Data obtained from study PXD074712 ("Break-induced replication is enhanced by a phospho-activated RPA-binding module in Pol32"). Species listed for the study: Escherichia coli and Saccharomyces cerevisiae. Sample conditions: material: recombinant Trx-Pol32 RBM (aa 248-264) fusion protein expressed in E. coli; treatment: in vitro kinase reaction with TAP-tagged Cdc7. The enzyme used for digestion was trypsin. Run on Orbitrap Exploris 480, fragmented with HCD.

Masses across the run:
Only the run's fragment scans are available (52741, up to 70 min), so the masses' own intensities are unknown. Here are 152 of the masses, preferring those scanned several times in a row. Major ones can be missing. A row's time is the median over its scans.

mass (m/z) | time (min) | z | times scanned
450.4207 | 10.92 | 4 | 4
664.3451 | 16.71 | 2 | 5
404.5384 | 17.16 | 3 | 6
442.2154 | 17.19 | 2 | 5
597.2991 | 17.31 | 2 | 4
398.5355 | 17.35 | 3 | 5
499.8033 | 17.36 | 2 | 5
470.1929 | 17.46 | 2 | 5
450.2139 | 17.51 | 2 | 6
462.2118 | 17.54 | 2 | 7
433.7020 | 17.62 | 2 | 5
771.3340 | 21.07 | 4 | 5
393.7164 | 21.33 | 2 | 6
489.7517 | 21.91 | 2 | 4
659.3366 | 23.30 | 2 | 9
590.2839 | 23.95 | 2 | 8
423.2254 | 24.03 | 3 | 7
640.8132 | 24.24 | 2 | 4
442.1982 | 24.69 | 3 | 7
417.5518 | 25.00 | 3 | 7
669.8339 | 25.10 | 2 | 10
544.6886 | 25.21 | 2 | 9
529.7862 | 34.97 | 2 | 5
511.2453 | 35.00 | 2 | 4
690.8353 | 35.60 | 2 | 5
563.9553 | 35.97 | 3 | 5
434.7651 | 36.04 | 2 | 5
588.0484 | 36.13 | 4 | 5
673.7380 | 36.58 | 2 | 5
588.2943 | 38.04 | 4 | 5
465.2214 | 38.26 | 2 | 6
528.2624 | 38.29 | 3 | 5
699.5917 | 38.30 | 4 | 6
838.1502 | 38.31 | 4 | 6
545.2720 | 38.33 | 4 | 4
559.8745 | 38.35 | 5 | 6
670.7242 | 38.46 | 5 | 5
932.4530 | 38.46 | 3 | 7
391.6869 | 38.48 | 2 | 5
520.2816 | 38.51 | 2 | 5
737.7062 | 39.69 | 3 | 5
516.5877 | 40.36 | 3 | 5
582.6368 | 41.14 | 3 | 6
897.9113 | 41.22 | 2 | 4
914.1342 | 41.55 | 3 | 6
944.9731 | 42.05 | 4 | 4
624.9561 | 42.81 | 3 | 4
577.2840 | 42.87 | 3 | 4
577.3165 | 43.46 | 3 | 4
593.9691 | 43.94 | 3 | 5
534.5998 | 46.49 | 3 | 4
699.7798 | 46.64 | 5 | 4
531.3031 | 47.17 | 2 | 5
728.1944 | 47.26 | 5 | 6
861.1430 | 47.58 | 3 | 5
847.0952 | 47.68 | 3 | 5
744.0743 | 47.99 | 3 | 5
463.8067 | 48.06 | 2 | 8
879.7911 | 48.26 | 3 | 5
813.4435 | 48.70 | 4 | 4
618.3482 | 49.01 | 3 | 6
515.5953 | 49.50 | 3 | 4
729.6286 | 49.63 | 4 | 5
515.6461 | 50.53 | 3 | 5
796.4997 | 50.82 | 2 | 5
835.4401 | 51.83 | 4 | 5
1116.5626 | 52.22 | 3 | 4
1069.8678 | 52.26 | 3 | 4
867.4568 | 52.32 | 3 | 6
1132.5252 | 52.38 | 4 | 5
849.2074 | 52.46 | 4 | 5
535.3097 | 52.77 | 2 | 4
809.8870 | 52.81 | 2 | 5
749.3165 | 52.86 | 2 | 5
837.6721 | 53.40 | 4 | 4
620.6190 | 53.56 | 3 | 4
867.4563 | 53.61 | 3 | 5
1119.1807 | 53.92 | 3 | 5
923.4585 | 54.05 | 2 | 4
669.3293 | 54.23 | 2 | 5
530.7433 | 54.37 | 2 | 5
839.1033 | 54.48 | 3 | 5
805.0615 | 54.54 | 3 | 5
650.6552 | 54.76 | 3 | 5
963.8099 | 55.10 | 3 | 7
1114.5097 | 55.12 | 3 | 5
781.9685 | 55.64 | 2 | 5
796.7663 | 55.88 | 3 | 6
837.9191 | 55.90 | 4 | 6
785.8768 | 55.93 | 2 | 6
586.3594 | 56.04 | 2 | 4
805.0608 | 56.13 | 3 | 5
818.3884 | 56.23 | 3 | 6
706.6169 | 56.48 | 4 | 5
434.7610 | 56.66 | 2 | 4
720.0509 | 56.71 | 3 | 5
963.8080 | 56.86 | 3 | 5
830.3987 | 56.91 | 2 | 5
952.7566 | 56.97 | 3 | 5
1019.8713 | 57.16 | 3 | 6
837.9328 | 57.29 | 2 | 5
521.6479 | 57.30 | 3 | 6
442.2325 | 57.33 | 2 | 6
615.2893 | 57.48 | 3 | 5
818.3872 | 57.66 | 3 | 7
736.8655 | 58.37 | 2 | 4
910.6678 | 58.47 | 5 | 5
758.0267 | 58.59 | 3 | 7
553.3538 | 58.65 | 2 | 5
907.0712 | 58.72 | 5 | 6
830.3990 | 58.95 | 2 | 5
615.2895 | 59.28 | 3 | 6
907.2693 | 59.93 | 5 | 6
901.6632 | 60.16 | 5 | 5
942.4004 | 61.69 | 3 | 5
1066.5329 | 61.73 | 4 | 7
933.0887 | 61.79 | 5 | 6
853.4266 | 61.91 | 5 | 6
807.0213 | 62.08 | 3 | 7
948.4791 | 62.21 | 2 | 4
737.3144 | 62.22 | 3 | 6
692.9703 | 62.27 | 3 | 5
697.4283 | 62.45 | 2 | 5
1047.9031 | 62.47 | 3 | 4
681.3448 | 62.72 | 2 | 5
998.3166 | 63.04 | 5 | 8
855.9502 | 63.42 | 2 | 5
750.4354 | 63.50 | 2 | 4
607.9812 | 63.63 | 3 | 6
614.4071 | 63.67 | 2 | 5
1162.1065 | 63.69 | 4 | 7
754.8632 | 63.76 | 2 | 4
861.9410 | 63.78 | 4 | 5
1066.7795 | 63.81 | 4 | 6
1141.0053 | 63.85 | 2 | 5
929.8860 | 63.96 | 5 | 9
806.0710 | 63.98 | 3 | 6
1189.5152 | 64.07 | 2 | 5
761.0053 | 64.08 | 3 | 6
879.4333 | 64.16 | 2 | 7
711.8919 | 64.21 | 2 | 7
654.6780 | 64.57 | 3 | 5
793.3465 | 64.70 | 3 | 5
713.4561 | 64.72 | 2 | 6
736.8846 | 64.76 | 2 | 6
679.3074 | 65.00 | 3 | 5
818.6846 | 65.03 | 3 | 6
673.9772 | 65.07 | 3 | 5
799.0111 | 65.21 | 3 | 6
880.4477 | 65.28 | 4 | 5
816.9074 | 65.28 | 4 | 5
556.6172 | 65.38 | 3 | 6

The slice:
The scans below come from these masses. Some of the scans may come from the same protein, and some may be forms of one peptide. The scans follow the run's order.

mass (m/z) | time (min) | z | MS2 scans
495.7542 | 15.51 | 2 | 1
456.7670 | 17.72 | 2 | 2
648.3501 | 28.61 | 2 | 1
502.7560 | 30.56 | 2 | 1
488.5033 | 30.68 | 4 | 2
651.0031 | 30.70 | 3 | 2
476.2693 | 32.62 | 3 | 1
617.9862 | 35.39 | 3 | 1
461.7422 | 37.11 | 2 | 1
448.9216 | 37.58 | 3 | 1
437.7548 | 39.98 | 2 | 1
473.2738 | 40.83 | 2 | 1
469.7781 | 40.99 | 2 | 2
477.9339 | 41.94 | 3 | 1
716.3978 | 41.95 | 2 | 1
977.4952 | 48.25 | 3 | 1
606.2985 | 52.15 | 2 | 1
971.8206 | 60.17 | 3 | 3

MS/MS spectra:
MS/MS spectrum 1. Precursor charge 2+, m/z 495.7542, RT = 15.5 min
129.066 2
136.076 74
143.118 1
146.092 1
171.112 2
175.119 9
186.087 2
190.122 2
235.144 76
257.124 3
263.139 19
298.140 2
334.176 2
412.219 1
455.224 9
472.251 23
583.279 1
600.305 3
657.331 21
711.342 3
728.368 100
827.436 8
Plausible peptides:
1) YVAGQPAER, very strong, 99%
Labelled peaks: int. AG 129.066, imm. Y 136.076, int. VA-CO 143.118, int. VA 171.112, y1 175.119, int. GQ 186.087, a2 235.144, int. AGQ 257.124, b2 263.139, int. PAE 298.140, b3 334.176, y4-NH3 455.224, y4 472.251, y5-NH3 583.279, y5 600.305, y6 657.331, y7-NH3 711.342, y7 728.368, y8 827.436

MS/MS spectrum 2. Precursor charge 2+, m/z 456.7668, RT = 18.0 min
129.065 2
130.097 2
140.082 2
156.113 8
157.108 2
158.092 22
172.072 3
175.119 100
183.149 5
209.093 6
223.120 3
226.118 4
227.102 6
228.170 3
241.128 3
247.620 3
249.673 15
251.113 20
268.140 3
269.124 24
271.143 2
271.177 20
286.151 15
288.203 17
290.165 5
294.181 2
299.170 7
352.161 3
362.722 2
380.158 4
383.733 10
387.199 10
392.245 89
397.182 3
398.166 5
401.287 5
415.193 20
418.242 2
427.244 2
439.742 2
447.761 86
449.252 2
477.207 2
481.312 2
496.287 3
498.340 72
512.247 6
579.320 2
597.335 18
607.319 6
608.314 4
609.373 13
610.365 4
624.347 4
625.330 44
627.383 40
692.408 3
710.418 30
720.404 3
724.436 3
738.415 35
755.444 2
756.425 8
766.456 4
Plausible peptides:
1) EREPILR, very strong, 99%
Labelled peaks: y1-H2O 157.108, y1-NH3 158.092, y1 175.119, int. EP-H2O 209.093, int. EP 227.102, b4-H2O++ 247.620, y4++ 249.673, b2-H2O 268.140, b2-NH3 269.124, y2-NH3 271.177, b2 286.151, y2 288.203, y6-NH3++ 383.733, a3 387.199, y6++ 392.245, b3-H2O 397.182, b3-NH3 398.166, y3 401.287, b3 415.193, precursor-H2O++ 447.761, y4-NH3 481.312, int. REPI 496.287, y4 498.340, b4 512.247, a5 597.335, b5-H2O 607.319, y5-H2O 609.373, b5 625.330, y5 627.383, a6 710.418, b6-H2O 720.404, b6 738.415, y6-NH3 766.456

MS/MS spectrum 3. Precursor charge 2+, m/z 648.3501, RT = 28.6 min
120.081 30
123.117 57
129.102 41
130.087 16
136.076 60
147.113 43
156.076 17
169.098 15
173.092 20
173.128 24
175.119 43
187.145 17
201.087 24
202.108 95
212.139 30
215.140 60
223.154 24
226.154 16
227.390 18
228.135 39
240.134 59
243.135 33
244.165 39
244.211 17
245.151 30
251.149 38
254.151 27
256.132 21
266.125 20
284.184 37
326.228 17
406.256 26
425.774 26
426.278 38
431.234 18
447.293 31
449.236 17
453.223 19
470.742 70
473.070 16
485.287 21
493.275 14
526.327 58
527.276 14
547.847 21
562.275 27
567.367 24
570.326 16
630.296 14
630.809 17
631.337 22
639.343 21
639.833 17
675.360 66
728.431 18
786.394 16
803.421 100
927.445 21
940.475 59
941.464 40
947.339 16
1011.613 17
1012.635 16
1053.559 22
Plausible peptides:
1) EILHQLMQQR, very strong, 99%
Labelled peaks: y1 175.119, a2 215.140, b2 243.135, y3 431.234, y7++ 470.742, b4 493.275, y4 562.275, precursor-H2O++ 639.343, precursor-NH3++ 639.833, y5 675.360, y6-NH3 786.394, y6 803.421, y7 940.475, y8 1053.559

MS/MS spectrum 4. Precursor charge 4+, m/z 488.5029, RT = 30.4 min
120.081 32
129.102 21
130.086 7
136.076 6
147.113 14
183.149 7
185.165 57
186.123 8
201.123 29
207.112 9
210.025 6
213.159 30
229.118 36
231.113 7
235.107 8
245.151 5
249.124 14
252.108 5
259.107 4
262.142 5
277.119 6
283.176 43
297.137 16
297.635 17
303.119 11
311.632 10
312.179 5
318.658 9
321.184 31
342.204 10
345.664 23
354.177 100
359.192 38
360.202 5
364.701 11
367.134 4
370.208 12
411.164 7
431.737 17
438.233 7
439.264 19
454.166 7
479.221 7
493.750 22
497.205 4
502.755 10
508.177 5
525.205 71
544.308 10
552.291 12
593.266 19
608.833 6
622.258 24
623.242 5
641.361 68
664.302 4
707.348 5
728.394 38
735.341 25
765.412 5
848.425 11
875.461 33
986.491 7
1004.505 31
Plausible peptides:
1) ASDHNPLLVEFSPGKPDK, very strong, 99%
Labelled peaks: imm. F 120.081, y1-H2O 129.102, y1-NH3 130.086, y1 147.113, int. LV-CO 185.165, int. GK 186.123, int. VE-CO 201.123, int. FS-CO 207.112, int. LV 213.159, int. VE 229.118, int. FS 235.107, int. EF-CO 249.124, int. HN 252.108, int. EF-H2O 259.107, y2 262.142, int. EF 277.119, int. PGK 283.176, b6-NH3++ 303.119, b6++ 311.632, y6-H2O++ 312.179, y6++ 321.184, int. LVE 342.204, y3 359.192, y7++ 364.701, int. DHN 367.134, int. SPGK 370.208, b4 411.164, y8++ 438.233, int. SDHN 454.166, y9-H2O++ 493.750, y9++ 502.755, b5-NH3 508.177, b5 525.205, y5 544.308, y10++ 552.291, y11++ 608.833, b6 622.258, y6 641.361, a7 707.348, y7 728.394, b7 735.341, b8 848.425, y8 875.461, y9-H2O 986.491, y9 1004.505

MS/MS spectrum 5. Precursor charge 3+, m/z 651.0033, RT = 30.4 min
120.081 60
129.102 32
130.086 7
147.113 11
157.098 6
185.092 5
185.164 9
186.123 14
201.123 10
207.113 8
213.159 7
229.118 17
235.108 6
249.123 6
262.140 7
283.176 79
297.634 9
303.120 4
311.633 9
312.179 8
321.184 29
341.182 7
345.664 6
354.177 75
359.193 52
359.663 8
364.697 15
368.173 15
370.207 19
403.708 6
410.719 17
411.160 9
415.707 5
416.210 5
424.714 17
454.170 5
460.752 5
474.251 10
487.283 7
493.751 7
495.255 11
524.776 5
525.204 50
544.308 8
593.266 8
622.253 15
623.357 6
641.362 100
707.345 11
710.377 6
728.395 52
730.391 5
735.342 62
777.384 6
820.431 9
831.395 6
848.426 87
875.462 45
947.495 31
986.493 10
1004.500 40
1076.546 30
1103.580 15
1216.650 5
The same neutral mass as scan 4, in a different charge state and at about the same time. Shared peaks include that scan's y3, y5, y6, y6++, y7, y7++, y8 and y9.
Plausible peptides:
1) ASDHNPLLVEFSPGKPDK, very strong, 99%
Labelled peaks: imm. F 120.081, y1-H2O 129.102, y1-NH3 130.086, y1 147.113, int. SP-CO 157.098, int. SP 185.092, int. LV-CO 185.164, int. GK 186.123, int. VE-CO 201.123, int. FS-CO 207.113, int. LV 213.159, int. VE 229.118, int. FS 235.108, y2 262.140, int. PGK 283.176, b6-NH3++ 303.120, b6++ 311.633, y6-H2O++ 312.179, y6++ 321.184, y3-H2O 341.182, y3 359.193, b7-NH3++ 359.663, y7++ 364.697, b7++ 368.173, int. SPGK 370.207, b4 411.160, b8-H2O++ 415.707, b8++ 424.714, int. SDHN 454.170, b9++ 474.251, y4 487.283, y9-H2O++ 493.751, int. PGKPD 495.255, b5 525.204, y5 544.308, b6 622.253, y6-H2O 623.357, y6 641.362, a7 707.345, y7-H2O 710.377, y7 728.395, b7 735.342, a8 820.431, b8-NH3 831.395, b8 848.426, y8 875.462, b9 947.495, y9-H2O 986.493, y9 1004.500, b10 1076.546, y10 1103.580, y11 1216.650

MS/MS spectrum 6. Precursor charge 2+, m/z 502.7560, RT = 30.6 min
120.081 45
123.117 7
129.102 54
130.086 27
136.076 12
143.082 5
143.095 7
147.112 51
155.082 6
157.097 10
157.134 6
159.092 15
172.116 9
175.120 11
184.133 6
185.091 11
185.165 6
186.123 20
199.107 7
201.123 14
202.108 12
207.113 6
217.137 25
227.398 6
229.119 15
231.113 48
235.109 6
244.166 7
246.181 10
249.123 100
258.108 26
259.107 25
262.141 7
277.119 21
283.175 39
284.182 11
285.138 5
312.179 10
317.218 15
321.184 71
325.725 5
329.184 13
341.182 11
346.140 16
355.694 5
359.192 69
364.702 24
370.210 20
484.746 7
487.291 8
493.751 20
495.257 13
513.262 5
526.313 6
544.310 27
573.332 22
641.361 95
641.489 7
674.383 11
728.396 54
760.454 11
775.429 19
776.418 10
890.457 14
Relative to scan 4, the neutral mass is about 946.49 Da lighter. Recurring here: that scan's y1, y2, y3, y5, y6, y6++, y7 and y7++.
Plausible peptides:
1) EFSPGKPDK, very strong, 99%
Labelled peaks: imm. F 120.081, y1-H2O 129.102, y1-NH3 130.086, y1 147.112, int. PG 155.082, int. SP-CO 157.097, int. SP 185.091, int. GK 186.123, int. FS-CO 207.113, int. FS 235.109, a2 249.123, b2-H2O 259.107, y2 262.141, b2 277.119, int. PGK 283.175, y6-H2O++ 312.179, y6++ 321.184, y3-H2O 341.182, b3-H2O 346.140, y7-H2O++ 355.694, y3 359.192, y7++ 364.702, int. SPGK 370.210, y4 487.291, precursor-H2O++ 493.751, int. PGKPD 495.257, y5 544.310, y6 641.361, y7 728.396

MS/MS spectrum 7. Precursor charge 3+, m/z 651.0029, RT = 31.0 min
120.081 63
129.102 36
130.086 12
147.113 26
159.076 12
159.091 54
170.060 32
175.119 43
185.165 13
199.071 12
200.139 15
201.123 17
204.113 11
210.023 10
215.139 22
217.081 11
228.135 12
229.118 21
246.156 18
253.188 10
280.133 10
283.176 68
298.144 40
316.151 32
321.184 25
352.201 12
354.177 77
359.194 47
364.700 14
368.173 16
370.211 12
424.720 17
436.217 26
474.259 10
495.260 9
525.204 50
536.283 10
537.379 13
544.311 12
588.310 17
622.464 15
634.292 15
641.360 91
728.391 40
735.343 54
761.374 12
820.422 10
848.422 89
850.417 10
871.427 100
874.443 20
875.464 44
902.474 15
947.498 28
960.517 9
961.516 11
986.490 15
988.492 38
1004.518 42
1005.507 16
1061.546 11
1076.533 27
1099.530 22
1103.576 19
Same precursor as scan 5. Recurring here: scan 5's y5, y6, y6++, y7, y7++, y8, y9 and y10.
Plausible peptides:
1) ASDHNPLLVEFSPGKPDK, very strong, 99%
Labelled peaks: imm. F 120.081, y1-H2O 129.102, y1-NH3 130.086, y1 147.113, b2 159.076, int. VE-CO 201.123, int. VE 229.118, int. PGK 283.176, y6++ 321.184, y3 359.194, y7++ 364.700, b7++ 368.173, int. SPGK 370.211, b8++ 424.720, b9++ 474.259, int. PGKPD 495.260, b5 525.204, y5 544.311, y6 641.360, y7 728.391, b7 735.343, b8 848.422, y8 875.464, b9 947.498, y9-H2O 986.490, y9 1004.518, b10 1076.533, y10 1103.576

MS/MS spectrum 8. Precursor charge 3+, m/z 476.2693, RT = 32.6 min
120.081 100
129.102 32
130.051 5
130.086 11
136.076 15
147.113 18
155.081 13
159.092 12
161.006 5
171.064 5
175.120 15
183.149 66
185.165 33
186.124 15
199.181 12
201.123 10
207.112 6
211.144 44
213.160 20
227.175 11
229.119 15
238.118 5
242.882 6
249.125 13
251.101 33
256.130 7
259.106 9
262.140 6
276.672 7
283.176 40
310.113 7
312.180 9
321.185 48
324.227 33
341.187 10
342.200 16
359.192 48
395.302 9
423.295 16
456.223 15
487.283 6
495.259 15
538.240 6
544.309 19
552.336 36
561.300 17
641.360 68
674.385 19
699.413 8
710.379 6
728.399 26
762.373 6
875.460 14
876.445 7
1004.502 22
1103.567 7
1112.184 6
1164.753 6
Against scan 6, this peptide measures about 422.29 Da heavier. Shared peaks include scan 6's y1, y2, y3, y4, y5, y6, y6++ and y7. Moved by the same mass: that scan's b2 to 699.413 (b6 here).
Plausible peptides:
1) PLLVEFSPGKPDK, very strong, 99%
Labelled peaks: imm. F 120.081, y1-H2O 129.102, y1-NH3 130.086, y1 147.113, int. PG 155.081, a2 183.149, int. LV-CO 185.165, int. GK 186.124, int. LL-CO 199.181, int. VE-CO 201.123, b2 211.144, int. LV 213.160, int. LL 227.175, int. VE 229.119, y2 262.140, int. PGK 283.176, y6-H2O++ 312.180, y6++ 321.185, b3 324.227, int. LVE 342.200, y3 359.192, a4 395.302, b4 423.295, y4 487.283, y5 544.309, b5 552.336, y6 641.360, b6 699.413, y7-H2O 710.379, y7 728.399, y8 875.460, y9 1004.502, y10 1103.567

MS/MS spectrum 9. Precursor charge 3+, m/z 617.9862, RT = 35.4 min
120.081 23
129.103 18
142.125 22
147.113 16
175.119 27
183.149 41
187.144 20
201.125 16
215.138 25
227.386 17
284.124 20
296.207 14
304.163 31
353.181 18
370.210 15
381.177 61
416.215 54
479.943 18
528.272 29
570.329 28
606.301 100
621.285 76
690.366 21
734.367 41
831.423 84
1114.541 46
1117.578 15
Plausible peptides:
1) ASIGQALPPGEPLSTEER, strong, 90%
Labelled peaks: y1 175.119, int. SI 201.125, int. PGE 284.124, y2 304.163, int. IGQA 370.210, int. PPGE 381.177, y7++ 416.215, y11++ 606.301, y5 621.285, y6 734.367, y7 831.423, y10 1114.541

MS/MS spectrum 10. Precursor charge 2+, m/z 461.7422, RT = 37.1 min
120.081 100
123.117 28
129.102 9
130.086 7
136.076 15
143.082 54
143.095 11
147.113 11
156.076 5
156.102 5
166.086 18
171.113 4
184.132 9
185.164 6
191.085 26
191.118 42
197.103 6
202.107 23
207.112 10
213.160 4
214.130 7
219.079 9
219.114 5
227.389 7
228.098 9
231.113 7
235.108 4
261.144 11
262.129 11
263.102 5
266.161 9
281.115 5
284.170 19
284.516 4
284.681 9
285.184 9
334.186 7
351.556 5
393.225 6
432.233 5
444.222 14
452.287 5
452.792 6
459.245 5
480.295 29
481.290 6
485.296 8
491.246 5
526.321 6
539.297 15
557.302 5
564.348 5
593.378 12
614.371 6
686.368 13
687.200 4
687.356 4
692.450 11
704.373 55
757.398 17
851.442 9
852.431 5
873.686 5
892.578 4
Plausible peptides:
1) AFGRPLDF, strong, 95%
Labelled peaks: imm. F 120.081, y1 166.086, a2 191.118, b2 219.114, y2-H2O 263.102, y2 281.115, b4 432.233, y4 491.246, y6-H2O 686.368, y6-NH3 687.356, y6 704.373, b7 757.398, y7 851.442

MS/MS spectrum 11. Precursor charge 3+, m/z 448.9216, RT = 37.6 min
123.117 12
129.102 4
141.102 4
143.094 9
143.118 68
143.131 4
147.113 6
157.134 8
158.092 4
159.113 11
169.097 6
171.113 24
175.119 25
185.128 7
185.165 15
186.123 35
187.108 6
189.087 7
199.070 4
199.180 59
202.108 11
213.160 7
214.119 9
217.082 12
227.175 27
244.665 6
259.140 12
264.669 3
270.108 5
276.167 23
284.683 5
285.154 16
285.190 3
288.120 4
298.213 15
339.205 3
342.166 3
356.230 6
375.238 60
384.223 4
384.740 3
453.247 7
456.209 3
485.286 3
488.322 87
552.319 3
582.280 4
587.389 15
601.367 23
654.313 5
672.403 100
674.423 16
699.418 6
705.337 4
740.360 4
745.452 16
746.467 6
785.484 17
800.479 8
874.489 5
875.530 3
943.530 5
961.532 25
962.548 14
Plausible peptides:
1) GLNVSEASVLVTR, very strong, 99%
Labelled peaks: a2 143.118, y1-NH3 158.092, int. VS-CO 159.113, int. VS-H2O 169.097, b2 171.113, y1 175.119, int. VL-CO 185.165, int. NV-CO 186.123, int. VS 187.108, int. SE-CO 189.087, int. SE-H2O 199.070, int. VL 213.160, int. NV 214.119, int. SE 217.082, y4++ 244.665, y2-NH3 259.140, int. SEA-H2O 270.108, y2 276.167, b3 285.154, y5-H2O++ 285.190, int. SEA 288.120, a4 356.230, y3 375.238, b4 384.223, b5-H2O 453.247, y4 488.322, b6-H2O 582.280, y5 587.389, b7-NH3 654.313, y6 674.423, b8-H2O 740.360, y7 745.452, y8 874.489, y9-H2O 943.530, y9 961.532

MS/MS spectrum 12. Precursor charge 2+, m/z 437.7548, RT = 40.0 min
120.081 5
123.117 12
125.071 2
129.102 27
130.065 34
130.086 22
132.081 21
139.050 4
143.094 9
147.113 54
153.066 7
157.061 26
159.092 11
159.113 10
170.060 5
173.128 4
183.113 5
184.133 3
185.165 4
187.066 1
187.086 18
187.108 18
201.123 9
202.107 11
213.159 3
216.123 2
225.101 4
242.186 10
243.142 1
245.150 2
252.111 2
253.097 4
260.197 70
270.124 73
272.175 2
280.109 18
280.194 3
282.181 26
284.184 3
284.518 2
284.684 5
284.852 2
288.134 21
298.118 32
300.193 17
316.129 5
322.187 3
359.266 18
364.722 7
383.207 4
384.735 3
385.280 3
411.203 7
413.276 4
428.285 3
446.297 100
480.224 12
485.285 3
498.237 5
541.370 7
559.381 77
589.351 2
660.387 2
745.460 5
Plausible peptides:
1) EWLSVLK, very strong, 99%
Labelled peaks: y1-H2O 129.102, y1-NH3 130.086, y1 147.113, imm. W 159.092, int. SV-CO 159.113, int. LS-CO 173.128, int. LS-H2O 183.113, int. VL-CO 185.165, int. SV 187.108, int. LS 201.123, int. VL 213.159, y2-H2O 242.186, y2 260.197, y5++ 280.194, int. LSV-H2O 282.181, a2 288.134, b2-H2O 298.118, int. LSV 300.193, b2 316.129, y3 359.266, y6-NH3++ 364.722, b3-H2O 411.203, int. LSVL 413.276, y4-H2O 428.285, y4 446.297, b4-H2O 498.237, y5-H2O 541.370, y5 559.381, y6 745.460

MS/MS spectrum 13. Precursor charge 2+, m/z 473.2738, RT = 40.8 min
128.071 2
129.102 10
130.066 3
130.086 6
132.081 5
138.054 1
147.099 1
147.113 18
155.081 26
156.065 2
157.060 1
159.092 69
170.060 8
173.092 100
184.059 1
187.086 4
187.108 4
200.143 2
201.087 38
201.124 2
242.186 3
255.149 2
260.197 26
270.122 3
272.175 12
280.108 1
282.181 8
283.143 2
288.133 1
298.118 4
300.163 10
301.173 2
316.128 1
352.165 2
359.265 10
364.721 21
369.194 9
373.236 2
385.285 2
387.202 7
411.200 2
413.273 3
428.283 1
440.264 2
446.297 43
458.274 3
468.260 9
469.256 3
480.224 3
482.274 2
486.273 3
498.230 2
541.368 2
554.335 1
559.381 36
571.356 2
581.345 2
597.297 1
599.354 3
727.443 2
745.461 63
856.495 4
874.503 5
Relative to scan 12, the neutral mass is about 71.04 Da heavier. Recurring here: scan 12's y1, y2, y3, y4, y5 and y6.
Plausible peptides:
1) AEWLSVLK, very strong, 99%
Labelled peaks: y1-H2O 129.102, y1-NH3 130.086, y1 147.113, imm. W 159.092, a2 173.092, int. SV 187.108, b2 201.087, int. LS 201.124, y2-H2O 242.186, y2 260.197, int. EW-CO 288.133, int. EW-H2O 298.118, int. EW 316.128, y3 359.265, y6-NH3++ 364.721, int. WLS-H2O 369.194, y6++ 373.236, int. WLS 387.202, int. LSVL 413.273, y4-H2O 428.283, y4 446.297, int. WLSV 486.273, y5-H2O 541.368, y5 559.381, y6-H2O 727.443, y6 745.461, y7-H2O 856.495, y7 874.503

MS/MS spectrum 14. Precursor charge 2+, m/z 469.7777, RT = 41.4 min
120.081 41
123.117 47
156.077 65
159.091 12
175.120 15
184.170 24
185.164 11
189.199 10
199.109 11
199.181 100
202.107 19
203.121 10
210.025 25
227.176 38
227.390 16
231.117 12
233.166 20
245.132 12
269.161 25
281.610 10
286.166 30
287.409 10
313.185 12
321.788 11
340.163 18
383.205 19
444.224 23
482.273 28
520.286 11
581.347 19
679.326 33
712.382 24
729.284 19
Plausible peptides:
1) LLMVVNIH, very strong, 99%
Labelled peaks: y1 156.077, a2 199.181, int. MV-CO 203.121, b2 227.176, int. MV 231.117, int. LM 245.132, y2 269.161, int. VVN 313.185, y3 383.205, y4 482.273, y5 581.347, y6 712.382

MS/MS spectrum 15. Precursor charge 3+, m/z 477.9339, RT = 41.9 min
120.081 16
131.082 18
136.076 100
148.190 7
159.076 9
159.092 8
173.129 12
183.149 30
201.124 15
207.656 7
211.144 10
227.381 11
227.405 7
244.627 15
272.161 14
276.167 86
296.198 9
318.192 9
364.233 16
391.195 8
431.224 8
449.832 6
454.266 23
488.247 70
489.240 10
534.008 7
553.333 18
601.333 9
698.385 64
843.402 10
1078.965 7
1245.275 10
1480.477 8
Plausible peptides:
1) SALVTVYPLPDTR, very strong, 99%
Labelled peaks: a2 131.082, imm. Y 136.076, b2 159.076, int. VT-CO 173.129, int. PL-CO 183.149, int. VT 201.124, int. PL 211.144, y4++ 244.627, b3 272.161, y2 276.167, y3 391.195, y7++ 431.224, b5-H2O 454.266, y4 488.247, b6-H2O 553.333, y5 601.333, y6 698.385

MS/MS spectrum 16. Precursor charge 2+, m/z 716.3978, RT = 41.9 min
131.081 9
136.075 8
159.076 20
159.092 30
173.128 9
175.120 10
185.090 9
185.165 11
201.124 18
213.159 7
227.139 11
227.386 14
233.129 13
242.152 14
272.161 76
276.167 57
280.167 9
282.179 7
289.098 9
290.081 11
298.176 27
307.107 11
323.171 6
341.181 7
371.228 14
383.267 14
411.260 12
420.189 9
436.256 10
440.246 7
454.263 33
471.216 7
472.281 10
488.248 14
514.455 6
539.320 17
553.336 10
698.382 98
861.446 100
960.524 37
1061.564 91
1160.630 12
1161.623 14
Same neutral mass as scan 15, at another charge and at about the same time. Recurring here: scan 15's b2, b3, y2, y4 and y6.
Plausible peptides:
1) SALVTVYPLPDTR, very strong, 99%
Labelled peaks: a2 131.081, imm. Y 136.075, b2 159.076, int. VT-CO 173.128, y1 175.120, int. LV-CO 185.165, int. VT 201.124, int. LV 213.159, b3 272.161, y2 276.167, y6-NH3++ 341.181, b4 371.228, b5-H2O 454.263, y4-NH3 471.216, b5 472.281, y4 488.248, b6-H2O 553.336, y6 698.382, y7 861.446, y8 960.524, y9 1061.564, y10 1160.630, y10 13C 1161.623

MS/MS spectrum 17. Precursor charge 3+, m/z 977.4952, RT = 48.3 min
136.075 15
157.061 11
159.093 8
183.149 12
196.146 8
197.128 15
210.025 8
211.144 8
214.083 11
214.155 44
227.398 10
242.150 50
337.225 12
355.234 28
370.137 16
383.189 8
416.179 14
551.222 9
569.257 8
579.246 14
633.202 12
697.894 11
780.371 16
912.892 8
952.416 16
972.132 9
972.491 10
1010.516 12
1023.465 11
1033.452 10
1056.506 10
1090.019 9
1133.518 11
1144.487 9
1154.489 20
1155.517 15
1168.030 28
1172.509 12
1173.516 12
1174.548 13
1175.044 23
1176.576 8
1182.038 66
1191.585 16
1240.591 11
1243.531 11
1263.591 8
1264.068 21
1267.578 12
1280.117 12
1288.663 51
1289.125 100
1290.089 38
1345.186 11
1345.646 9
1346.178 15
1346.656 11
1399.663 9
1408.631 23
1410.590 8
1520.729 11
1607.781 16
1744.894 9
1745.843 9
Plausible peptides:
1) QLLPIGDQIAHHSGPVIMAGDFNAWSR, strong, 90%
Labelled peaks: imm. W 159.093, a2 214.155, b2 242.150, b3-H2O 337.225, b3 355.234, y6 780.371, y8 952.416, y9 1023.465, y10 1154.489, y22-H2O++ 1174.548, y22-NH3++ 1175.044, y11 1267.578, y24-NH3++ 1280.117, y25++ 1345.186, y14 1520.729, y15 1607.781

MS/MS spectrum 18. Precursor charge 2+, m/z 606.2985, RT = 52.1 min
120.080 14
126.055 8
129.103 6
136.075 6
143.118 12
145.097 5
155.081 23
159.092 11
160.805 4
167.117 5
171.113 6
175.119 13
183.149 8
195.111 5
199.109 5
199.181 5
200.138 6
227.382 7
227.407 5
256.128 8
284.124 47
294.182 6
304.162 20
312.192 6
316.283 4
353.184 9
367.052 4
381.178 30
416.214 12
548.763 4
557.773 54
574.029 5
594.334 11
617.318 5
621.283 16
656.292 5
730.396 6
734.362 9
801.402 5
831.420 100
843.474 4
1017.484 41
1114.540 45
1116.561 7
Relative to scan 9, this peptide measures about 640.35 Da lighter. The peaks in common include scan 9's y1, y2, y5, y6, y7, y7++ and y10.
Plausible peptides:
1) PPGEPLSTEER, very strong, 99%
Labelled peaks: int. PG 155.081, a2 167.117, y1 175.119, b2 195.111, int. PGE 284.124, y2 304.162, a4 353.184, b4 381.178, y7++ 416.214, y10-H2O++ 548.763, y10++ 557.773, y5 621.283, y6 734.362, y7 831.420, y9 1017.484, y10 1114.540

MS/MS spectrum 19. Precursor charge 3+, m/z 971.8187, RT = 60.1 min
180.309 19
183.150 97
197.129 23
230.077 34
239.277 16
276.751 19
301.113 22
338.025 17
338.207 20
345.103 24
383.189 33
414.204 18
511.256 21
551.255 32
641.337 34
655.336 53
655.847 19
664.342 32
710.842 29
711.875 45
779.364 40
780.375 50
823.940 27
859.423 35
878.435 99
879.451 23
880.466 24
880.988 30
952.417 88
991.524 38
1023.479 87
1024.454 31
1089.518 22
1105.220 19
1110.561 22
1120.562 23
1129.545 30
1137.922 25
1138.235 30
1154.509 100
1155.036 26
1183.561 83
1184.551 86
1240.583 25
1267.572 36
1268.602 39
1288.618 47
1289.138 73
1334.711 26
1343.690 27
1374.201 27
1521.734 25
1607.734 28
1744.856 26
Against scan 17, the neutral mass is about 17.03 Da lighter. Recurring here: scan 17's y6, y8, y9, y10 and y11. Shifted by that mass: that scan's b3 to 338.207.
Plausible peptides:
1) [-17.0265]-QLLPIGDQIAHHSGPVIMAGDFNAWSR, strong, 90%
Labelled peaks: a2 197.129, int. GDQ 301.113, b3 338.207, int. PIGD 383.189, y6 780.375, b16++ 823.940, b17++ 880.466, y8 952.417, y9 1023.479, y10 1154.509, y21++ 1155.036, y22++ 1183.561, y11 1267.572, y24++ 1288.618, y15 1607.734, y16 1744.856

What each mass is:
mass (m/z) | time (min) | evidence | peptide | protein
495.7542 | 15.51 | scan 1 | YVAGQPAER | yafD
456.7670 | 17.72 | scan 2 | EREPILR | yafD
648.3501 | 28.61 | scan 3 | EILHQLMQQR | slt
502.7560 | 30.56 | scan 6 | EFSPGKPDK | yafD
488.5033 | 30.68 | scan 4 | ASDHNPLLVEFSPGKPDK | yafD
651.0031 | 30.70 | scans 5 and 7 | ASDHNPLLVEFSPGKPDK | yafD
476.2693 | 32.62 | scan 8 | PLLVEFSPGKPDK | yafD
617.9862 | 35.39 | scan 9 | ASIGQALPPGEPLSTEER | yafD
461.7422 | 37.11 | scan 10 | AFGRPLDF | yafD
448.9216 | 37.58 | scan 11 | GLNVSEASVLVTR | yafD
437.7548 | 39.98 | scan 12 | EWLSVLK | yafD
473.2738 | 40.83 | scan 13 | AEWLSVLK | yafD
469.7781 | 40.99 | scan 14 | LLMVVNIH | yafD
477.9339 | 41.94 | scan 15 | SALVTVYPLPDTR | yafD
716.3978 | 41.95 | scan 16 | SALVTVYPLPDTR | yafD
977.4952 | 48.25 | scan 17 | QLLPIGDQIAHHSGPVIMAGDFNAWSR | yafD
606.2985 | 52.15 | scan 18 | PPGEPLSTEER | yafD
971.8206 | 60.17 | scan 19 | [-17.0265]-QLLPIGDQIAHHSGPVIMAGDFNAWSR | yafD

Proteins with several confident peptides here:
- Scans 1, 2, 4, 5, 6, 7, 8, 9, 10, 11, 12, 13, 14, 15, 16, 17, 18 and 19: 14 peptides of UPF0294 protein YafD (yafD, P0A8U4). These scans cover residues 10-18, 26-43, 57-64, 126-132, 136-156, 170-196, 224-231 and 236-266 of its 266 residues.